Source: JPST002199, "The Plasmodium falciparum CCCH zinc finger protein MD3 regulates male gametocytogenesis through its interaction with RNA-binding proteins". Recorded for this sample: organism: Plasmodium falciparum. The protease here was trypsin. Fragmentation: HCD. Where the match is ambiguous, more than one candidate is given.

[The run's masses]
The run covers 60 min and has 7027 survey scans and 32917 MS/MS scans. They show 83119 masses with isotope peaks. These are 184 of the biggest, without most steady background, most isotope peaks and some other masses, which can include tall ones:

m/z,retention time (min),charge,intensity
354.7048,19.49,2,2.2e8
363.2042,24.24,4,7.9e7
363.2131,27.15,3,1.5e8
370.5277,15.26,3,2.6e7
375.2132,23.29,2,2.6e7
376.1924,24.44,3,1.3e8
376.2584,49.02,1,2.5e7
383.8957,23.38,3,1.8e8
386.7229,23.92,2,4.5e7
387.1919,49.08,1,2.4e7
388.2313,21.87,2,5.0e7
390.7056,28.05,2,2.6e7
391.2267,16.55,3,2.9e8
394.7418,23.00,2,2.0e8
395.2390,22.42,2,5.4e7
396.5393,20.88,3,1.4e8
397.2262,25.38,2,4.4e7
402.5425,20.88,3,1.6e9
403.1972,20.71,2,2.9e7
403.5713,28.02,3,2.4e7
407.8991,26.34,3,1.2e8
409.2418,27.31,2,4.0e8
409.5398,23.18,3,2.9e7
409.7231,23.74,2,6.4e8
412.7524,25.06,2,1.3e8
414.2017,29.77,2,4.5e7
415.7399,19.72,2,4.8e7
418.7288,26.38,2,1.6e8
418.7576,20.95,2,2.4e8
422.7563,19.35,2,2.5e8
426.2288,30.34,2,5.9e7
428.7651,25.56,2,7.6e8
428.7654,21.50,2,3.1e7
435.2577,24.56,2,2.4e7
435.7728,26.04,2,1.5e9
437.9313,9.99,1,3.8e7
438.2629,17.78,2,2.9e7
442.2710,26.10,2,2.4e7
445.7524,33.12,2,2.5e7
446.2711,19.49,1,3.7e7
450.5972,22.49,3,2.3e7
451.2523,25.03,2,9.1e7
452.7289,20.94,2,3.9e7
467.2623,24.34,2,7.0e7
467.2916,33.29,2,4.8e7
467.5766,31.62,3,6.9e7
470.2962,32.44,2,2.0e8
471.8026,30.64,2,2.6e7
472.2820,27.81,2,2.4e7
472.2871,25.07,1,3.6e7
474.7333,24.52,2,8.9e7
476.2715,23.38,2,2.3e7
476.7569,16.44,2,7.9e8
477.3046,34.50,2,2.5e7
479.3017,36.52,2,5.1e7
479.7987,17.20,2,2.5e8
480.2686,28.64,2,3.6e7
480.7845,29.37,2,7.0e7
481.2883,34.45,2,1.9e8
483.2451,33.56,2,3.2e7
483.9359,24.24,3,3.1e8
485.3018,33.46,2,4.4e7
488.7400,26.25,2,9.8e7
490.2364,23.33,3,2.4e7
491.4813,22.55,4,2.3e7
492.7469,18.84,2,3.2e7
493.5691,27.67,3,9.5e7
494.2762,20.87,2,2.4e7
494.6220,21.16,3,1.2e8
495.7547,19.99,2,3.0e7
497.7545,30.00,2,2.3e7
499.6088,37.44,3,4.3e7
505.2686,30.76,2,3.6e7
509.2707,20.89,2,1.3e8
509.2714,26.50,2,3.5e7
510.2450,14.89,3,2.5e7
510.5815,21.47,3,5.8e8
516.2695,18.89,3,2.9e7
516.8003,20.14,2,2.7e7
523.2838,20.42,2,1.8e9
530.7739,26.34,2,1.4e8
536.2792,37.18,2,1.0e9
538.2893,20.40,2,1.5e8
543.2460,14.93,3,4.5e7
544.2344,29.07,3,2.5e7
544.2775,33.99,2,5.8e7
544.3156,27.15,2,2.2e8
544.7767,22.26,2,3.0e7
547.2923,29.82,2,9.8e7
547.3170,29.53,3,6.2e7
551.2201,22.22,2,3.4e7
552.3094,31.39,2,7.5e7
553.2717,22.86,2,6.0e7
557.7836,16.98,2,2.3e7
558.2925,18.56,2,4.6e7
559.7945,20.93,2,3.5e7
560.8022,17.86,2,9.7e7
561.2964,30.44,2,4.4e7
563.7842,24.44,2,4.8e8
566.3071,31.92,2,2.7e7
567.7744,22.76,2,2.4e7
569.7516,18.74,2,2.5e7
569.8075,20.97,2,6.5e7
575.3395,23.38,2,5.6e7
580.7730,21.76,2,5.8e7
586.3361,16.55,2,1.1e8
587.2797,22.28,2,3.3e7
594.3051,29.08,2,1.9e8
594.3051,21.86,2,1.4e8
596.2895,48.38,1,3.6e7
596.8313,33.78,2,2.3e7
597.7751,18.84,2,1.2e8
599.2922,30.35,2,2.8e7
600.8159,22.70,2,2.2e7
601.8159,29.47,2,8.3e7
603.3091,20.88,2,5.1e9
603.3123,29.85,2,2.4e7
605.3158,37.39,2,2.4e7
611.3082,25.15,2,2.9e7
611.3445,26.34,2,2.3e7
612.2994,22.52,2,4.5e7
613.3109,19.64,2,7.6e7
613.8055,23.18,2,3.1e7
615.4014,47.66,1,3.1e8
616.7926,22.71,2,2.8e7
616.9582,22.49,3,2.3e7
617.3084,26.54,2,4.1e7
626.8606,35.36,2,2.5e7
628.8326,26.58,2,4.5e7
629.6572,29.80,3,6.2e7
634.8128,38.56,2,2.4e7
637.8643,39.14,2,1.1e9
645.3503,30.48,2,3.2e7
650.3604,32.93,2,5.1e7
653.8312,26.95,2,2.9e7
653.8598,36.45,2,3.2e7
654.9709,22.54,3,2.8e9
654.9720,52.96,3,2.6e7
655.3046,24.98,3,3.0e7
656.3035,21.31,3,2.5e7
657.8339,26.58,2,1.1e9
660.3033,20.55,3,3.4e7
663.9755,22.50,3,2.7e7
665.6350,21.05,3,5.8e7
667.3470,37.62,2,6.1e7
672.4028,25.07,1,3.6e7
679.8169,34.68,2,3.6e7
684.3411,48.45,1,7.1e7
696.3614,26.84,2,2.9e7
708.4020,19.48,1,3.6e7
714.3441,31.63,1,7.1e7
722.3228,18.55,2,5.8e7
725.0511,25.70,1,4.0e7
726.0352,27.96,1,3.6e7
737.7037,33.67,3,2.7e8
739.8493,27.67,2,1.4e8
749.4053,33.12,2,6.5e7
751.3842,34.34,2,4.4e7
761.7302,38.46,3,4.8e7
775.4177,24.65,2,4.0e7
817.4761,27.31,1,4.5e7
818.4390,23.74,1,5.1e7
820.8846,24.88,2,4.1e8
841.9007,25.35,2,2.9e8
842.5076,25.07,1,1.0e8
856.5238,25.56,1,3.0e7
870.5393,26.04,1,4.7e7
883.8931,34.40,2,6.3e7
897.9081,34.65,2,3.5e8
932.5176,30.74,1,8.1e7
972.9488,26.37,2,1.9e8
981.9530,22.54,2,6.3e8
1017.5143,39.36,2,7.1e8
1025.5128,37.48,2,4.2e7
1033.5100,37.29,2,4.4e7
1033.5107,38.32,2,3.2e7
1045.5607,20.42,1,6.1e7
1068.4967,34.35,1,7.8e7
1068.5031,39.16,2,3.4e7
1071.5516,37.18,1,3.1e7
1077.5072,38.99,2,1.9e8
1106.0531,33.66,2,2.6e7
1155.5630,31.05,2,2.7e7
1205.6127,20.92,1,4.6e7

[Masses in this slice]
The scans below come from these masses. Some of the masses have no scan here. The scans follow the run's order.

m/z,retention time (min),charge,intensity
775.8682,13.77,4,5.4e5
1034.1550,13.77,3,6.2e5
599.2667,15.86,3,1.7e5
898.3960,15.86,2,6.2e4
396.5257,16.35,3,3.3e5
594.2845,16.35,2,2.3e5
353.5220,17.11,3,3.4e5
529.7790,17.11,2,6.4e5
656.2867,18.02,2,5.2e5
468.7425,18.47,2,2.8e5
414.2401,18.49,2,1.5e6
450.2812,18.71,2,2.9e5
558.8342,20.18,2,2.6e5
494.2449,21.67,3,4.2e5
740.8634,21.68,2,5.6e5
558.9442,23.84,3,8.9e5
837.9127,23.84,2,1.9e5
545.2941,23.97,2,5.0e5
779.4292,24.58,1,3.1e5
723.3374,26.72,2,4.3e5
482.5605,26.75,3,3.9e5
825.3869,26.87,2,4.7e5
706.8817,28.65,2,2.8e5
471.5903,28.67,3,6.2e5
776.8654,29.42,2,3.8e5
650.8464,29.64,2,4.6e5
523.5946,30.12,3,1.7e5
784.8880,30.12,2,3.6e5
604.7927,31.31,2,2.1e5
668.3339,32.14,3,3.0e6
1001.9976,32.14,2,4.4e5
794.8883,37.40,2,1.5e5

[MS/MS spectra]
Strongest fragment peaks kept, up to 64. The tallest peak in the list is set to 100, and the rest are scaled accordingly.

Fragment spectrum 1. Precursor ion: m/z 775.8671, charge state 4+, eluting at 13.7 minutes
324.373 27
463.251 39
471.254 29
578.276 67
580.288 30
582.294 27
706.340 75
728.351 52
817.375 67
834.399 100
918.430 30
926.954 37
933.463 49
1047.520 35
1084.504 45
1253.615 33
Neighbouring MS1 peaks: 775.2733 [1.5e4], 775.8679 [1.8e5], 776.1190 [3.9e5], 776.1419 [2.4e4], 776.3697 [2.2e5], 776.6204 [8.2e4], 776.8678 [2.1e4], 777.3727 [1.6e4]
Shortlist:
* GKGEVQEPNQANKETQNNSNVQQDSQTK	90%
Ions assigned:
324.373 27 ?
463.251 39 y4
471.254 29 b5
578.276 67 y5
580.288 30 b16^3
582.294 27 b6-NH3
706.340 75 y6
728.351 52 b7
817.375 67 y7-NH3
834.399 100 y7
918.430 30 b17-NH3^2
926.954 37 b17^2
933.463 49 y8
1047.520 35 y9
1084.504 45 b20^2
1253.615 33 ?

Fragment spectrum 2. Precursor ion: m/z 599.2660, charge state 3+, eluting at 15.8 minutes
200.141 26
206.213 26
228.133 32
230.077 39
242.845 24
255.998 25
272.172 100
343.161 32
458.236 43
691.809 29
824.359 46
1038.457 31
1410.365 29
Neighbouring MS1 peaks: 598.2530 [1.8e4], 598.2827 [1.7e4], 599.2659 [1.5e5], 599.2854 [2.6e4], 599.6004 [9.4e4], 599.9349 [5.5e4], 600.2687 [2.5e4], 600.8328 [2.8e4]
Shortlist:
* LNDAENTDVDNHGEPR	90%
Ions assigned:
200.141 26 a2
206.213 26 ?
228.133 32 b2
230.077 39 int(ND)
242.845 24 ?
255.998 25 ?
272.172 100 y2
343.161 32 b3
458.236 43 y4
691.809 29 y12^2
824.359 46 y7
1038.457 31 y9
1410.365 29 ?

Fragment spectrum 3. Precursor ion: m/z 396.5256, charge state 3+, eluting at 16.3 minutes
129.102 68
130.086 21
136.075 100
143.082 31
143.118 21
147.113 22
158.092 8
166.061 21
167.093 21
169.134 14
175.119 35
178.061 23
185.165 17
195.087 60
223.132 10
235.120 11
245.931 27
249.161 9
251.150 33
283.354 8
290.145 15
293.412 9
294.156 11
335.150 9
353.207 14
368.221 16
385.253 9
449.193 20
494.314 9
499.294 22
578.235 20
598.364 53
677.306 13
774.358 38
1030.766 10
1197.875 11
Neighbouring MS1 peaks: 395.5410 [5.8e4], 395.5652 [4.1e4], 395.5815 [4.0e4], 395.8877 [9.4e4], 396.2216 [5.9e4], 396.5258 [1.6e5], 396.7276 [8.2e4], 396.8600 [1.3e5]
Shortlist:
* YIHPVENC(+57.02)R	99%
Ions assigned:
129.102 68 ?
130.086 21 ?
136.075 100 immonium Y
143.082 31 ?
143.118 21 ?
147.113 22 ?
158.092 8 y1-NH3
166.061 21 ?
167.093 21 ?
169.134 14 ?
175.119 35 y1
178.061 23 ?
185.165 17 ?
195.087 60 ?
223.132 10 ?
235.120 11 ?
245.931 27 ?
249.161 9 a2
251.150 33 ?
283.354 8 ?
290.145 15 ?
293.412 9 ?
294.156 11 ?
335.150 9 y2
353.207 14 ?
368.221 16 ?
385.253 9 ?
449.193 20 y3
494.314 9 ?
499.294 22 ?
578.235 20 y4
598.364 53 ?
677.306 13 y5
774.358 38 y6
1030.766 10 ?
1197.875 11 ?

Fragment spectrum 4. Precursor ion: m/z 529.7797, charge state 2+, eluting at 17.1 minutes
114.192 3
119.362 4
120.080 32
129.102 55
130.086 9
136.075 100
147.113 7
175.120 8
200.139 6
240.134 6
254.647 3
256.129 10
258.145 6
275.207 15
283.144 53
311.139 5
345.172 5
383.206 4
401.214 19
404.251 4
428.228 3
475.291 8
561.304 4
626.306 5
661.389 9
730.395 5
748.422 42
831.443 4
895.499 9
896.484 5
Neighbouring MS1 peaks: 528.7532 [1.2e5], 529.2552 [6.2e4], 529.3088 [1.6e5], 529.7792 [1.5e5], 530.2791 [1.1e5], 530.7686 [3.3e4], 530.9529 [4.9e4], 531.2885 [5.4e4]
Shortlist:
* YFSSVAEKK	99%
Ions assigned:
114.192 3 ?
119.362 4 ?
120.080 32 immonium F
129.102 55 y1-H2O
130.086 9 y1-NH3
136.075 100 immonium Y
147.113 7 y1
175.120 8 ?
200.139 6 ?
240.134 6 int(EK-H2O)
254.647 3 ?
256.129 10 ?
258.145 6 int(EK)
275.207 15 y2
283.144 53 a2
311.139 5 b2
345.172 5 ?
383.206 4 ?
401.214 19 ?
404.251 4 y3
428.228 3 ?
475.291 8 y4
561.304 4 ?
626.306 5 ?
661.389 9 y6
730.395 5 ?
748.422 42 y7
831.443 4 ?
895.499 9 y8
896.484 5 ?

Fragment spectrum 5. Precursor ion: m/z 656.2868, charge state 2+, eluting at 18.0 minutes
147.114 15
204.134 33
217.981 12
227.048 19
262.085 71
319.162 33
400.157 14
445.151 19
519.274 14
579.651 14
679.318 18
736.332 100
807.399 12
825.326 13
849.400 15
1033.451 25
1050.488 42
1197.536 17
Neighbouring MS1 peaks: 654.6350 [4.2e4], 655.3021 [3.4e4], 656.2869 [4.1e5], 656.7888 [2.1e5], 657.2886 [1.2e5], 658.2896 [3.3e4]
Shortlist:
* TC(+57.02)NSIGC(+57.02)TVDGK	99%
Ions assigned:
147.114 15 y1
204.134 33 y2
217.981 12 ?
227.048 19 ?
262.085 71 b2
319.162 33 y3
400.157 14 ?
445.151 19 b4-H2O
519.274 14 y5
579.651 14 ?
679.318 18 y6
736.332 100 y7
807.399 12 ?
825.326 13 ?
849.400 15 ?
1033.451 25 y10-NH3
1050.488 42 y10
1197.536 17 ?

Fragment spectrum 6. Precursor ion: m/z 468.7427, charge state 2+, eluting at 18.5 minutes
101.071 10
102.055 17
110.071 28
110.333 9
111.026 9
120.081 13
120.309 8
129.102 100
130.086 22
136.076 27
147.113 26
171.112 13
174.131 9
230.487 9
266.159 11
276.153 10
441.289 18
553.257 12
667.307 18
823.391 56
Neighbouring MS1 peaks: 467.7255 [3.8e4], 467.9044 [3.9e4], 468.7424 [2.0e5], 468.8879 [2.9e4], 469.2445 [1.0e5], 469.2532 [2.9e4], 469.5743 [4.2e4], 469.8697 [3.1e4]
Shortlist:
* IGVNNYEK	99%
Ions assigned:
101.071 10 ?
102.055 17 immonium E
110.071 28 ?
110.333 9 ?
111.026 9 ?
120.081 13 ?
120.309 8 ?
129.102 100 y1-H2O
130.086 22 y1-NH3
136.076 27 immonium Y
147.113 26 y1
171.112 13 b2
174.131 9 ?
230.487 9 ?
266.159 11 ?
276.153 10 y2
441.289 18 ?
553.257 12 y4
667.307 18 y5
823.391 56 y7

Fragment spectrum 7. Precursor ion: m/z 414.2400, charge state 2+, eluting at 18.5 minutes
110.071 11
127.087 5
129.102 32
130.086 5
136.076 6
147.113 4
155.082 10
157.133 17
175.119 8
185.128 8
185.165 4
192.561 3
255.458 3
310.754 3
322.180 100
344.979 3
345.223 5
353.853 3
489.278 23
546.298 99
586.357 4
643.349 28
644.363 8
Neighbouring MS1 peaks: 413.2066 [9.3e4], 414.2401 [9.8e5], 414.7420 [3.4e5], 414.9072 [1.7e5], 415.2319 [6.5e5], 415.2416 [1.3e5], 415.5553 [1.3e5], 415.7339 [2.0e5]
Shortlist:
* LAPGGSIGR	99%
Ions assigned:
110.071 11 ?
127.087 5 int(PG-CO)
129.102 32 ?
130.086 5 ?
136.076 6 ?
147.113 4 ?
155.082 10 int(PG)
157.133 17 a2
175.119 8 y1
185.128 8 b2
185.165 4 ?
192.561 3 ?
255.458 3 ?
310.754 3 ?
322.180 100 y7^2
344.979 3 ?
345.223 5 y3
353.853 3 ?
489.278 23 y5
546.298 99 y6
586.357 4 ?
643.349 28 y7
644.363 8 ?

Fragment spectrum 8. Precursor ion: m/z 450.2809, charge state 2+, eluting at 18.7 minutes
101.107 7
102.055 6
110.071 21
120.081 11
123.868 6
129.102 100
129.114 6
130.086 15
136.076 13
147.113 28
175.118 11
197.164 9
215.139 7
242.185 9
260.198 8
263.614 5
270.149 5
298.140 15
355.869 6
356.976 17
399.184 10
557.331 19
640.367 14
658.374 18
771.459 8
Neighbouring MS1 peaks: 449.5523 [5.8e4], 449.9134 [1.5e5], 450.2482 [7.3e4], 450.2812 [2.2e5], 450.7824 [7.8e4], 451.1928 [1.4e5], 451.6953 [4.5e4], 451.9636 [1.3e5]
Shortlist:
* KLTPAEIK	99%
Ions assigned:
101.107 7 a1
102.055 6 immonium E
110.071 21 ?
120.081 11 ?
123.868 6 ?
129.102 100 y1-H2O
129.114 6 ?
130.086 15 y1-NH3
136.076 13 ?
147.113 28 y1
175.118 11 ?
197.164 9 ?
215.139 7 ?
242.185 9 b2
260.198 8 y2
263.614 5 ?
270.149 5 ?
298.140 15 int(PAE)
355.869 6 ?
356.976 17 ?
399.184 10 int(TPAE)
557.331 19 y5
640.367 14 b6
658.374 18 y6
771.459 8 y7

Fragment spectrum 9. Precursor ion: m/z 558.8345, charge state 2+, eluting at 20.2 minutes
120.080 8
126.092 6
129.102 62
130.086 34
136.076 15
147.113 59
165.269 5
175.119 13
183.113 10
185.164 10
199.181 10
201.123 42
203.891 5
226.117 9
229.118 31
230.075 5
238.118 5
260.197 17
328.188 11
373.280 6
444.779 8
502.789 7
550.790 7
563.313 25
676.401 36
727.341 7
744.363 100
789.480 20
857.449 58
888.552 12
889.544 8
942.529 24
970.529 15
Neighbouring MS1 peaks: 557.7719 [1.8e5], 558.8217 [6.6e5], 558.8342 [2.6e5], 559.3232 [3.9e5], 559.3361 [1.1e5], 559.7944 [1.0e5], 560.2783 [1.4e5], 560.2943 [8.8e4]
Shortlist:
* EVVIISSNKK	99%
Ions assigned:
120.080 8 ?
126.092 6 ?
129.102 62 y1-H2O
130.086 34 y1-NH3
136.076 15 ?
147.113 59 y1
165.269 5 ?
175.119 13 ?
183.113 10 ?
185.164 10 ?
199.181 10 ?
201.123 42 a2
203.891 5 ?
226.117 9 ?
229.118 31 b2
230.075 5 ?
238.118 5 ?
260.197 17 ?
328.188 11 b3
373.280 6 ?
444.779 8 y8^2
502.789 7 ?
550.790 7 ?
563.313 25 y5
676.401 36 y6
727.341 7 ?
744.363 100 ?
789.480 20 y7
857.449 58 ?
888.552 12 y8
889.544 8 ?
942.529 24 ?
970.529 15 ?

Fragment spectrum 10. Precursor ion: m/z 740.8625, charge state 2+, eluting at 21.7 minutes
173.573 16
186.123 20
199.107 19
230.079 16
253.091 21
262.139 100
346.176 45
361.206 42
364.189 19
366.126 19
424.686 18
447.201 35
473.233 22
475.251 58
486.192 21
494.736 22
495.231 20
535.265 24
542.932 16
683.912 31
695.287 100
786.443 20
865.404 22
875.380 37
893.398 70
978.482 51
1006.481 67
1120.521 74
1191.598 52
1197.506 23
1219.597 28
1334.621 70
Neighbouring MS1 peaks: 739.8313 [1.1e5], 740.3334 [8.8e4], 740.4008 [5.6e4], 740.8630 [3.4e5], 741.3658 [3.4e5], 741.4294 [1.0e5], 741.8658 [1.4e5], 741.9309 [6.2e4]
Shortlist:
* NRTYC(+57.02)PTINVDK	99%
Ions assigned:
173.573 16 ?
186.123 20 ?
199.107 19 int(PT)
230.079 16 ?
253.091 21 ?
262.139 100 y2
346.176 45 ?
361.206 42 y3
364.189 19 ?
366.126 19 ?
424.686 18 ?
447.201 35 b7^2
473.233 22 ?
475.251 58 y4
486.192 21 ?
494.736 22 b8-H2O^2
495.231 20 b8-NH3^2
535.265 24 b4
542.932 16 ?
683.912 31 ?
695.287 100 b5
786.443 20 y7
865.404 22 a7
875.380 37 b7-H2O
893.398 70 b7
978.482 51 a8
1006.481 67 b8
1120.521 74 b9
1191.598 52 a10
1197.506 23 ?
1219.597 28 b10
1334.621 70 b11

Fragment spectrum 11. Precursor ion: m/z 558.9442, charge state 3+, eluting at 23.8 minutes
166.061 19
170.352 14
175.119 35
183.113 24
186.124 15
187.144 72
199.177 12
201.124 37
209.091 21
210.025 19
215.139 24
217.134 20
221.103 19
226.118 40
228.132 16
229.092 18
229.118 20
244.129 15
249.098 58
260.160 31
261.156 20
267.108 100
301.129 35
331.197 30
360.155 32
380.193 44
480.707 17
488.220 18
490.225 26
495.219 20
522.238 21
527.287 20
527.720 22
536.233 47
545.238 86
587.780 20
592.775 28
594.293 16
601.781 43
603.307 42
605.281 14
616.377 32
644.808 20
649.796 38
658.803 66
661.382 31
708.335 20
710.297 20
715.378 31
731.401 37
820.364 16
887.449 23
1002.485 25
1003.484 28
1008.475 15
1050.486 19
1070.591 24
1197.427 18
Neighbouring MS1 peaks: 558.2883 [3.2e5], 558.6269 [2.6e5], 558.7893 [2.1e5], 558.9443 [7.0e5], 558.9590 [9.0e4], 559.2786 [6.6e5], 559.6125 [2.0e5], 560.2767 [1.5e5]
Shortlist:
* EHIDQSQHNINVLQ	99%
Ions assigned:
166.061 19 ?
170.352 14 ?
175.119 35 ?
183.113 24 ?
186.124 15 ?
187.144 72 ?
199.177 12 ?
201.124 37 ?
209.091 21 ?
210.025 19 ?
215.139 24 ?
217.134 20 ?
221.103 19 ?
226.118 40 ?
228.132 16 ?
229.092 18 ?
229.118 20 ?
244.129 15 ?
249.098 58 b2-H2O
260.160 31 y2
261.156 20 ?
267.108 100 b2
301.129 35 ?
331.197 30 ?
360.155 32 ?
380.193 44 b3
480.707 17 ?
488.220 18 b8^2
490.225 26 ?
495.219 20 b4
522.238 21 ?
527.287 20 ?
527.720 22 ?
536.233 47 b9-H2O^2
545.238 86 b9^2
587.780 20 ?
592.775 28 b10-H2O^2
594.293 16 ?
601.781 43 b10^2
603.307 42 ?
605.281 14 ?
616.377 32 ?
644.808 20 ?
649.796 38 b11-H2O^2
658.803 66 b11^2
661.382 31 ?
708.335 20 b12^2
710.297 20 ?
715.378 31 ?
731.401 37 ?
820.364 16 b7-H2O
887.449 23 ?
1002.485 25 ?
1003.484 28 ?
1008.475 15 ?
1050.486 19 ?
1070.591 24 ?
1197.427 18 ?

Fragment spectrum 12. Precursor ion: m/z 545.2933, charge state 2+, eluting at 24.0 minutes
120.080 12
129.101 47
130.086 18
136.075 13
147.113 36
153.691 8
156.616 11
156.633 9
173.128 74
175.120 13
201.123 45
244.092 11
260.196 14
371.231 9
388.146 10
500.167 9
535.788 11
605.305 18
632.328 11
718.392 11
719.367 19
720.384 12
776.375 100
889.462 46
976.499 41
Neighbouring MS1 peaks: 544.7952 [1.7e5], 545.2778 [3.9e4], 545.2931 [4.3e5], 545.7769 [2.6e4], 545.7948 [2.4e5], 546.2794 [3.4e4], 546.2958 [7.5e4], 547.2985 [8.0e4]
Shortlist:
* ISIGSNEEIK	99%
Ions assigned:
120.080 12 ?
129.101 47 y1-H2O
130.086 18 y1-NH3
136.075 13 ?
147.113 36 y1
153.691 8 ?
156.616 11 ?
156.633 9 ?
173.128 74 a2
175.120 13 ?
201.123 45 b2
244.092 11 int(NE)
260.196 14 y2
371.231 9 b4
388.146 10 int(GSNE)
500.167 9 ?
535.788 11 ?
605.305 18 ?
632.328 11 y5
718.392 11 ?
719.367 19 y6
720.384 12 ?
776.375 100 y7
889.462 46 y8
976.499 41 y9

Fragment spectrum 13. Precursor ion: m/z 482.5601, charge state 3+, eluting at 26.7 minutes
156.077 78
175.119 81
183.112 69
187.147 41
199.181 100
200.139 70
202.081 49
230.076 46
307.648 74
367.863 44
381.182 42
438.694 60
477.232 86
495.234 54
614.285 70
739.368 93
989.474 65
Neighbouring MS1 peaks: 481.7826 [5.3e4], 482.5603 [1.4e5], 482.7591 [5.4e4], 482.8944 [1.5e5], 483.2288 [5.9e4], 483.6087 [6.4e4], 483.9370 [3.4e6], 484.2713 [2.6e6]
Shortlist:
* NDNILDFHSNEK	99%
Ions assigned:
156.077 78 ?
175.119 81 ?
183.112 69 ?
187.147 41 ?
199.181 100 ?
200.139 70 ?
202.081 49 a2
230.076 46 b2
307.648 74 y5^2
367.863 44 ?
381.182 42 y6^2
438.694 60 y7^2
477.232 86 y4
495.234 54 y8^2
614.285 70 y5
739.368 93 ?
989.474 65 y8

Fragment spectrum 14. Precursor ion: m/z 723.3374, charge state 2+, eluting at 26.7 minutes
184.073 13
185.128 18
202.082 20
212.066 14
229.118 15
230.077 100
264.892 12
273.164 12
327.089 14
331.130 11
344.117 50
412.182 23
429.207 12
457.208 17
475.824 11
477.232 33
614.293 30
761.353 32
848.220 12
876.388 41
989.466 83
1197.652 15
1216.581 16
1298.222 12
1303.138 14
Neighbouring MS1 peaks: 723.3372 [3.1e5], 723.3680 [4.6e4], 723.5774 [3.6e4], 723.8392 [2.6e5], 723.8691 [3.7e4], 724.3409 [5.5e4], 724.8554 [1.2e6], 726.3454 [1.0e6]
Same neutral mass as scan 13, in a different charge state and at about the same time. Shared peaks include scan 13's b2, y4, y5 and y8.
Shortlist:
* NDNILDFHSNEK	99%
Ions assigned:
184.073 13 ?
185.128 18 ?
202.082 20 a2
212.066 14 b2-H2O
229.118 15 int(LD)
230.077 100 b2
264.892 12 ?
273.164 12 ?
327.089 14 b3-NH3
331.130 11 ?
344.117 50 b3
412.182 23 ?
429.207 12 a4
457.208 17 b4
475.824 11 ?
477.232 33 y4
614.293 30 y5
761.353 32 y6
848.220 12 ?
876.388 41 y7
989.466 83 y8
1197.652 15 ?
1216.581 16 y10
1298.222 12 ?
1303.138 14 ?

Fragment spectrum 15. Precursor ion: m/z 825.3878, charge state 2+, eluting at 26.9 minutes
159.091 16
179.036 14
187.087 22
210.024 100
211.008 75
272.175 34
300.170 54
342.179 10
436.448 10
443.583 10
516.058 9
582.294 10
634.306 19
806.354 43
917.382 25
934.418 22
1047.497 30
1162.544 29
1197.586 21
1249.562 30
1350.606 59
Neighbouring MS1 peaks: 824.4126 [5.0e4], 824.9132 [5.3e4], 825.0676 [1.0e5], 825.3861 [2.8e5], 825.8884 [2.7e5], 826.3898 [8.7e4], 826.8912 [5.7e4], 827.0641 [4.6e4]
Shortlist:
* LWTSDLQGDQTEEK	99%
Ions assigned:
159.091 16 immonium W
179.036 14 ?
187.087 22 ?
210.024 100 ?
211.008 75 ?
272.175 34 a2
300.170 54 b2
342.179 10 ?
436.448 10 ?
443.583 10 ?
516.058 9 ?
582.294 10 ?
634.306 19 y5
806.354 43 y7
917.382 25 y8-NH3
934.418 22 y8
1047.497 30 y9
1162.544 29 ?
1197.586 21 ?
1249.562 30 y11
1350.606 59 y12

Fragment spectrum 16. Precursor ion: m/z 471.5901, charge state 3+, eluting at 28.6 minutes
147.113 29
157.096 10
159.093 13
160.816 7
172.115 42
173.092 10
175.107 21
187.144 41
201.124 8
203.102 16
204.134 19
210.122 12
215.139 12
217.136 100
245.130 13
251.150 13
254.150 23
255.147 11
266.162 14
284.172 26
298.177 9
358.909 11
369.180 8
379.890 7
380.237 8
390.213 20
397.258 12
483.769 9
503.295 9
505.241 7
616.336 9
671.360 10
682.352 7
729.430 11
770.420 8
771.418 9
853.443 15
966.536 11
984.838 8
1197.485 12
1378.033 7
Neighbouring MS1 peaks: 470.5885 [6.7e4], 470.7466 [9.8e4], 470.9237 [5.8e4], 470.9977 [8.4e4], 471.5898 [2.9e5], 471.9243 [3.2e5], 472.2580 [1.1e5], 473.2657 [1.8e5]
Shortlist:
* MITTLDNNIIHK	99%
Ions assigned:
147.113 29 y1
157.096 10 ?
159.093 13 ?
160.816 7 ?
172.115 42 ?
173.092 10 ?
175.107 21 ?
187.144 41 ?
201.124 8 ?
203.102 16 ?
204.134 19 ?
210.122 12 ?
215.139 12 ?
217.136 100 a2
245.130 13 b2
251.150 13 ?
254.150 23 ?
255.147 11 ?
266.162 14 y2-H2O
284.172 26 y2
298.177 9 ?
358.909 11 ?
369.180 8 ?
379.890 7 ?
380.237 8 ?
390.213 20 y10^3
397.258 12 y3
483.769 9 y8^2
503.295 9 ?
505.241 7 ?
616.336 9 ?
671.360 10 ?
682.352 7 ?
729.430 11 ?
770.420 8 ?
771.418 9 ?
853.443 15 y7
966.536 11 y8
984.838 8 ?
1197.485 12 ?
1378.033 7 ?

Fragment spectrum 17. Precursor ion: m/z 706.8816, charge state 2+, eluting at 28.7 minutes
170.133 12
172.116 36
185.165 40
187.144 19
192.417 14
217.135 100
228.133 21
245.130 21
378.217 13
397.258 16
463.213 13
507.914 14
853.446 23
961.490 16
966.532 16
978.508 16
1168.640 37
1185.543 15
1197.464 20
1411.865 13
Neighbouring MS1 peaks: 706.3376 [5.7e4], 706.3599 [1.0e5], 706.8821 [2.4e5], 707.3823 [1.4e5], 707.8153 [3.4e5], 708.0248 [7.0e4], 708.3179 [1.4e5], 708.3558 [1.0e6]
The same neutral mass as scan 16, in a different charge state and at about the same time. Shared peaks include that scan's b2, y3, y7 and y8.
Shortlist:
* MITTLDNNIIHK	90%
Ions assigned:
170.133 12 ?
172.116 36 ?
185.165 40 ?
187.144 19 ?
192.417 14 ?
217.135 100 a2
228.133 21 int(NI)
245.130 21 b2
378.217 13 ?
397.258 16 y3
463.213 13 ?
507.914 14 ?
853.446 23 y7
961.490 16 ?
966.532 16 y8
978.508 16 ?
1168.640 37 y10
1185.543 15 ?
1197.464 20 ?
1411.865 13 ?

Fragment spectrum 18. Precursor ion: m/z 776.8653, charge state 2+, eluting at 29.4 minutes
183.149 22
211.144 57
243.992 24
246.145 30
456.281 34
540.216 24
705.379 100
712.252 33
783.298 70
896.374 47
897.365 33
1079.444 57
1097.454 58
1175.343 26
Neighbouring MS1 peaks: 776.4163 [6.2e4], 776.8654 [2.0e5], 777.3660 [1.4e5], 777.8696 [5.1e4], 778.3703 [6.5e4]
Shortlist:
* TDHNEDAIGGSPLLN	90%
Ions assigned:
183.149 22 int(PL-CO)
211.144 57 int(PL)
243.992 24 ?
246.145 30 y2
456.281 34 y4
540.216 24 ?
705.379 100 ?
712.252 33 b6
783.298 70 b7
896.374 47 b8
897.365 33 ?
1079.444 57 b11-H2O
1097.454 58 b11
1175.343 26 ?

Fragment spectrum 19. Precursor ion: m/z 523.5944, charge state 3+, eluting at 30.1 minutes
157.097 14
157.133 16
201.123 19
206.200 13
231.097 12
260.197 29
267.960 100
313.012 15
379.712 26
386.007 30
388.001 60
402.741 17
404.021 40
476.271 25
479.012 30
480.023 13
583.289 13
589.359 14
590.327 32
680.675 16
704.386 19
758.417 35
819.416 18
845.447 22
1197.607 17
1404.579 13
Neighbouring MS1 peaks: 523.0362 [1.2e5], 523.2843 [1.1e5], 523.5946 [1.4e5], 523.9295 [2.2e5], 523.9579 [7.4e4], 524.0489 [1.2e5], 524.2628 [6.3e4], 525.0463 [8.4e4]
Shortlist:
* TKDELYDDISEIK	90%
Ions assigned:
157.097 14 ?
157.133 16 ?
201.123 19 ?
206.200 13 ?
231.097 12 ?
260.197 29 y2
267.960 100 ?
313.012 15 ?
379.712 26 ?
386.007 30 ?
388.001 60 ?
402.741 17 ?
404.021 40 ?
476.271 25 y4
479.012 30 ?
480.023 13 ?
583.289 13 ?
589.359 14 y5
590.327 32 ?
680.675 16 ?
704.386 19 y6
758.417 35 ?
819.416 18 y7
845.447 22 ?
1197.607 17 ?
1404.579 13 ?

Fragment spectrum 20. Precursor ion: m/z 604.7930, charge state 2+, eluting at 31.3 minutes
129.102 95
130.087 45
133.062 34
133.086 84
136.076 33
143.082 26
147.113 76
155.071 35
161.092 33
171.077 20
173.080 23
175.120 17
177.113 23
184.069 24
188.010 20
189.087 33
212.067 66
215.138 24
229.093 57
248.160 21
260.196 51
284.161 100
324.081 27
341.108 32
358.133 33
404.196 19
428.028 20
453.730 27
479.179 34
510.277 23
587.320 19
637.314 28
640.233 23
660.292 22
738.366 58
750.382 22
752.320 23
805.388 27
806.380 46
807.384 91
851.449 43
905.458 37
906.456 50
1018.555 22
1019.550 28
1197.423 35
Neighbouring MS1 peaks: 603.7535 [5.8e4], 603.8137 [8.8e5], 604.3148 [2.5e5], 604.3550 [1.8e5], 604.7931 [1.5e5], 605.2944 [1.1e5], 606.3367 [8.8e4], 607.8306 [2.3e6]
Shortlist:
* NNELTDFDIK	99%
Ions assigned:
129.102 95 y1-H2O
130.087 45 y1-NH3
133.062 34 ?
133.086 84 ?
136.076 33 ?
143.082 26 ?
147.113 76 y1
155.071 35 ?
161.092 33 ?
171.077 20 ?
173.080 23 ?
175.120 17 ?
177.113 23 ?
184.069 24 ?
188.010 20 ?
189.087 33 ?
212.067 66 b2-NH3
215.138 24 ?
229.093 57 b2
248.160 21 ?
260.196 51 y2
284.161 100 ?
324.081 27 ?
341.108 32 b3-NH3
358.133 33 b3
404.196 19 ?
428.028 20 ?
453.730 27 ?
479.179 34 int(TDFD)
510.277 23 ?
587.320 19 ?
637.314 28 y5
640.233 23 ?
660.292 22 ?
738.366 58 y6
750.382 22 ?
752.320 23 ?
805.388 27 ?
806.380 46 ?
807.384 91 ?
851.449 43 y7
905.458 37 ?
906.456 50 ?
1018.555 22 ?
1019.550 28 ?
1197.423 35 ?

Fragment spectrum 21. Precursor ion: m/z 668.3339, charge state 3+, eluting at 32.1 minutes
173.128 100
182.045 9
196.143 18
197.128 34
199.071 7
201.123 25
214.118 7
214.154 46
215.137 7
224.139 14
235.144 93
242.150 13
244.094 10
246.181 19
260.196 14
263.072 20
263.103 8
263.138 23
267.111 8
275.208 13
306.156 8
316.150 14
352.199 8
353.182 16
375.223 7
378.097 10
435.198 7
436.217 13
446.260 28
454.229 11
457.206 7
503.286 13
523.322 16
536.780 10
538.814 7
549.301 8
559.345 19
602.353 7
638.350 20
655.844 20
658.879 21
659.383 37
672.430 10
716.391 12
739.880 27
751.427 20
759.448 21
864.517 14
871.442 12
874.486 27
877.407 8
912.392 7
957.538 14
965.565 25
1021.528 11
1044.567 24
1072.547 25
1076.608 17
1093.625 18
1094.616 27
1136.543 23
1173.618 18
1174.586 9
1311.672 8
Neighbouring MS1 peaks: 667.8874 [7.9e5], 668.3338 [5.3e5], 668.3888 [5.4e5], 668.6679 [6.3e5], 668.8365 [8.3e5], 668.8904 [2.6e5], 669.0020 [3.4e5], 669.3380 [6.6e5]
Shortlist:
* VYFDPAHESGAINVNEIK	99%
Ions assigned:
173.128 100 ?
182.045 9 ?
196.143 18 ?
197.128 34 ?
199.071 7 ?
201.123 25 ?
214.118 7 ?
214.154 46 ?
215.137 7 ?
224.139 14 ?
235.144 93 a2
242.150 13 ?
244.094 10 ?
246.181 19 ?
260.196 14 y2
263.072 20 ?
263.103 8 ?
263.138 23 b2
267.111 8 ?
275.208 13 ?
306.156 8 int(PAH)
316.150 14 ?
352.199 8 ?
353.182 16 ?
375.223 7 ?
378.097 10 ?
435.198 7 int(PAHE)
436.217 13 ?
446.260 28 ?
454.229 11 ?
457.206 7 int(NVNE)
503.286 13 y4
523.322 16 ?
536.780 10 ?
538.814 7 ?
549.301 8 ?
559.345 19 ?
602.353 7 y5
638.350 20 ?
655.844 20 y12^2
658.879 21 ?
659.383 37 ?
672.430 10 ?
716.391 12 y6
739.880 27 y14^2
751.427 20 ?
759.448 21 ?
864.517 14 ?
871.442 12 ?
874.486 27 ?
877.407 8 ?
912.392 7 ?
957.538 14 y9
965.565 25 ?
1021.528 11 ?
1044.567 24 y10
1072.547 25 ?
1076.608 17 ?
1093.625 18 ?
1094.616 27 ?
1136.543 23 ?
1173.618 18 y11
1174.586 9 ?
1311.672 8 ?
Another precursor seems to contribute: QIQTLIDTFKK (2+, m/z 667.89): b2 242.150, y2 275.208, y4 523.322, y5 638.350, y7 864.517, y8 965.565, y9 1093.625

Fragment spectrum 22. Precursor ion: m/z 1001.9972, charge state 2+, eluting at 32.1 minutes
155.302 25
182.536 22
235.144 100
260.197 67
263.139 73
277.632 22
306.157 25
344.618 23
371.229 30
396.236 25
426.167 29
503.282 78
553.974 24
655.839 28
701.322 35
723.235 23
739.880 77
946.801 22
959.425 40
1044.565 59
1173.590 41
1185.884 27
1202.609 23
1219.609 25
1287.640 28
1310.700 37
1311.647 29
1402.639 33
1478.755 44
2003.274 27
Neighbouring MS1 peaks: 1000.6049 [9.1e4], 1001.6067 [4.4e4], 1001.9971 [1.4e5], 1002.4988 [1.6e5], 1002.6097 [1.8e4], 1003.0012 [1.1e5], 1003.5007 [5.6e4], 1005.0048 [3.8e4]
The same neutral mass as scan 21, at another charge and at about the same time. Shared peaks include scan 21's b2, y2, y4, y10, y12^2 and y14^2.
Shortlist:
* VYFDPAHESGAINVNEIK	90%
Ions assigned:
155.302 25 ?
182.536 22 ?
235.144 100 a2
260.197 67 y2
263.139 73 b2
277.632 22 ?
306.157 25 int(PAH)
344.618 23 ?
371.229 30 y3-H2O
396.236 25 ?
426.167 29 int(YFD)
503.282 78 y4
553.974 24 ?
655.839 28 y12^2
701.322 35 b13^2
723.235 23 ?
739.880 77 y14^2
946.801 22 ?
959.425 40 b8
1044.565 59 y10
1173.590 41 ?
1185.884 27 ?
1202.609 23 ?
1219.609 25 ?
1287.640 28 ?
1310.700 37 ?
1311.647 29 ?
1402.639 33 ?
1478.755 44 y14
2003.274 27 ?

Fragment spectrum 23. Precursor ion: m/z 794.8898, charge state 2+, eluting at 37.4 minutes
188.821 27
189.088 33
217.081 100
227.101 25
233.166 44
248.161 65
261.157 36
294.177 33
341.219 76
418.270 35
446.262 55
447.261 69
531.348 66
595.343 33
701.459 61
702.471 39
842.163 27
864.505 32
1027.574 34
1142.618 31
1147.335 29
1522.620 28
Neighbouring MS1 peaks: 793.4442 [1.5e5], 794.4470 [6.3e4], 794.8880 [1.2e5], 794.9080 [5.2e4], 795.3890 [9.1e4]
Shortlist:
* TDETDYYAVLGLTK	99%
Ions assigned:
188.821 27 ?
189.088 33 a2
217.081 100 b2
227.101 25 ?
233.166 44 ?
248.161 65 y2
261.157 36 ?
294.177 33 ?
341.219 76 int(AVLG)
418.270 35 y4
446.262 55 ?
447.261 69 int(YAVL)
531.348 66 y5
595.343 33 ?
701.459 61 y7
702.471 39 ?
842.163 27 ?
864.505 32 y8
1027.574 34 y9
1142.618 31 y10
1147.335 29 ?
1522.620 28 ?

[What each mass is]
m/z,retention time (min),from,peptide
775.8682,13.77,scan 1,GKGEVQEPNQANKETQNNSNVQQDSQTK
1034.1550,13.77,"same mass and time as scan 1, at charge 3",GKGEVQEPNQANKETQNNSNVQQDSQTK
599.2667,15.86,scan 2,LNDAENTDVDNHGEPR
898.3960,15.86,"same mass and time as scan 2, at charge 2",LNDAENTDVDNHGEPR
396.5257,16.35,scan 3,YIHPVENC(+57.02)R
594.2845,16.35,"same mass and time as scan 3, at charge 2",YIHPVENC(+57.02)R
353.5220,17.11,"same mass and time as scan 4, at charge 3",YFSSVAEKK
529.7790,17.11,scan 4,YFSSVAEKK
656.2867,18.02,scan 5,TC(+57.02)NSIGC(+57.02)TVDGK
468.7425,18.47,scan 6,IGVNNYEK
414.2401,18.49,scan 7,LAPGGSIGR
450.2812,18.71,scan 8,KLTPAEIK
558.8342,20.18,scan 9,EVVIISSNKK
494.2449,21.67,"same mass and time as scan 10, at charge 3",NRTYC(+57.02)PTINVDK
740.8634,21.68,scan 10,NRTYC(+57.02)PTINVDK
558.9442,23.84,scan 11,EHIDQSQHNINVLQ
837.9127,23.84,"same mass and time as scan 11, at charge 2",EHIDQSQHNINVLQ
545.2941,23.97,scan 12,ISIGSNEEIK
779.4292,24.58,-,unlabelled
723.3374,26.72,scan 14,NDNILDFHSNEK
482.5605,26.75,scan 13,NDNILDFHSNEK
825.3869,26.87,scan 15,LWTSDLQGDQTEEK
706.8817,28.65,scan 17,MITTLDNNIIHK
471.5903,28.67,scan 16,MITTLDNNIIHK
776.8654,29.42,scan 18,TDHNEDAIGGSPLLN
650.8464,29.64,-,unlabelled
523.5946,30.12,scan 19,TKDELYDDISEIK
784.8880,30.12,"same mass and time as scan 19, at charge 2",TKDELYDDISEIK
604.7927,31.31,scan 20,NNELTDFDIK
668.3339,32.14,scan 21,VYFDPAHESGAINVNEIK
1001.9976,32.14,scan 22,VYFDPAHESGAINVNEIK
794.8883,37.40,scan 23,TDETDYYAVLGLTK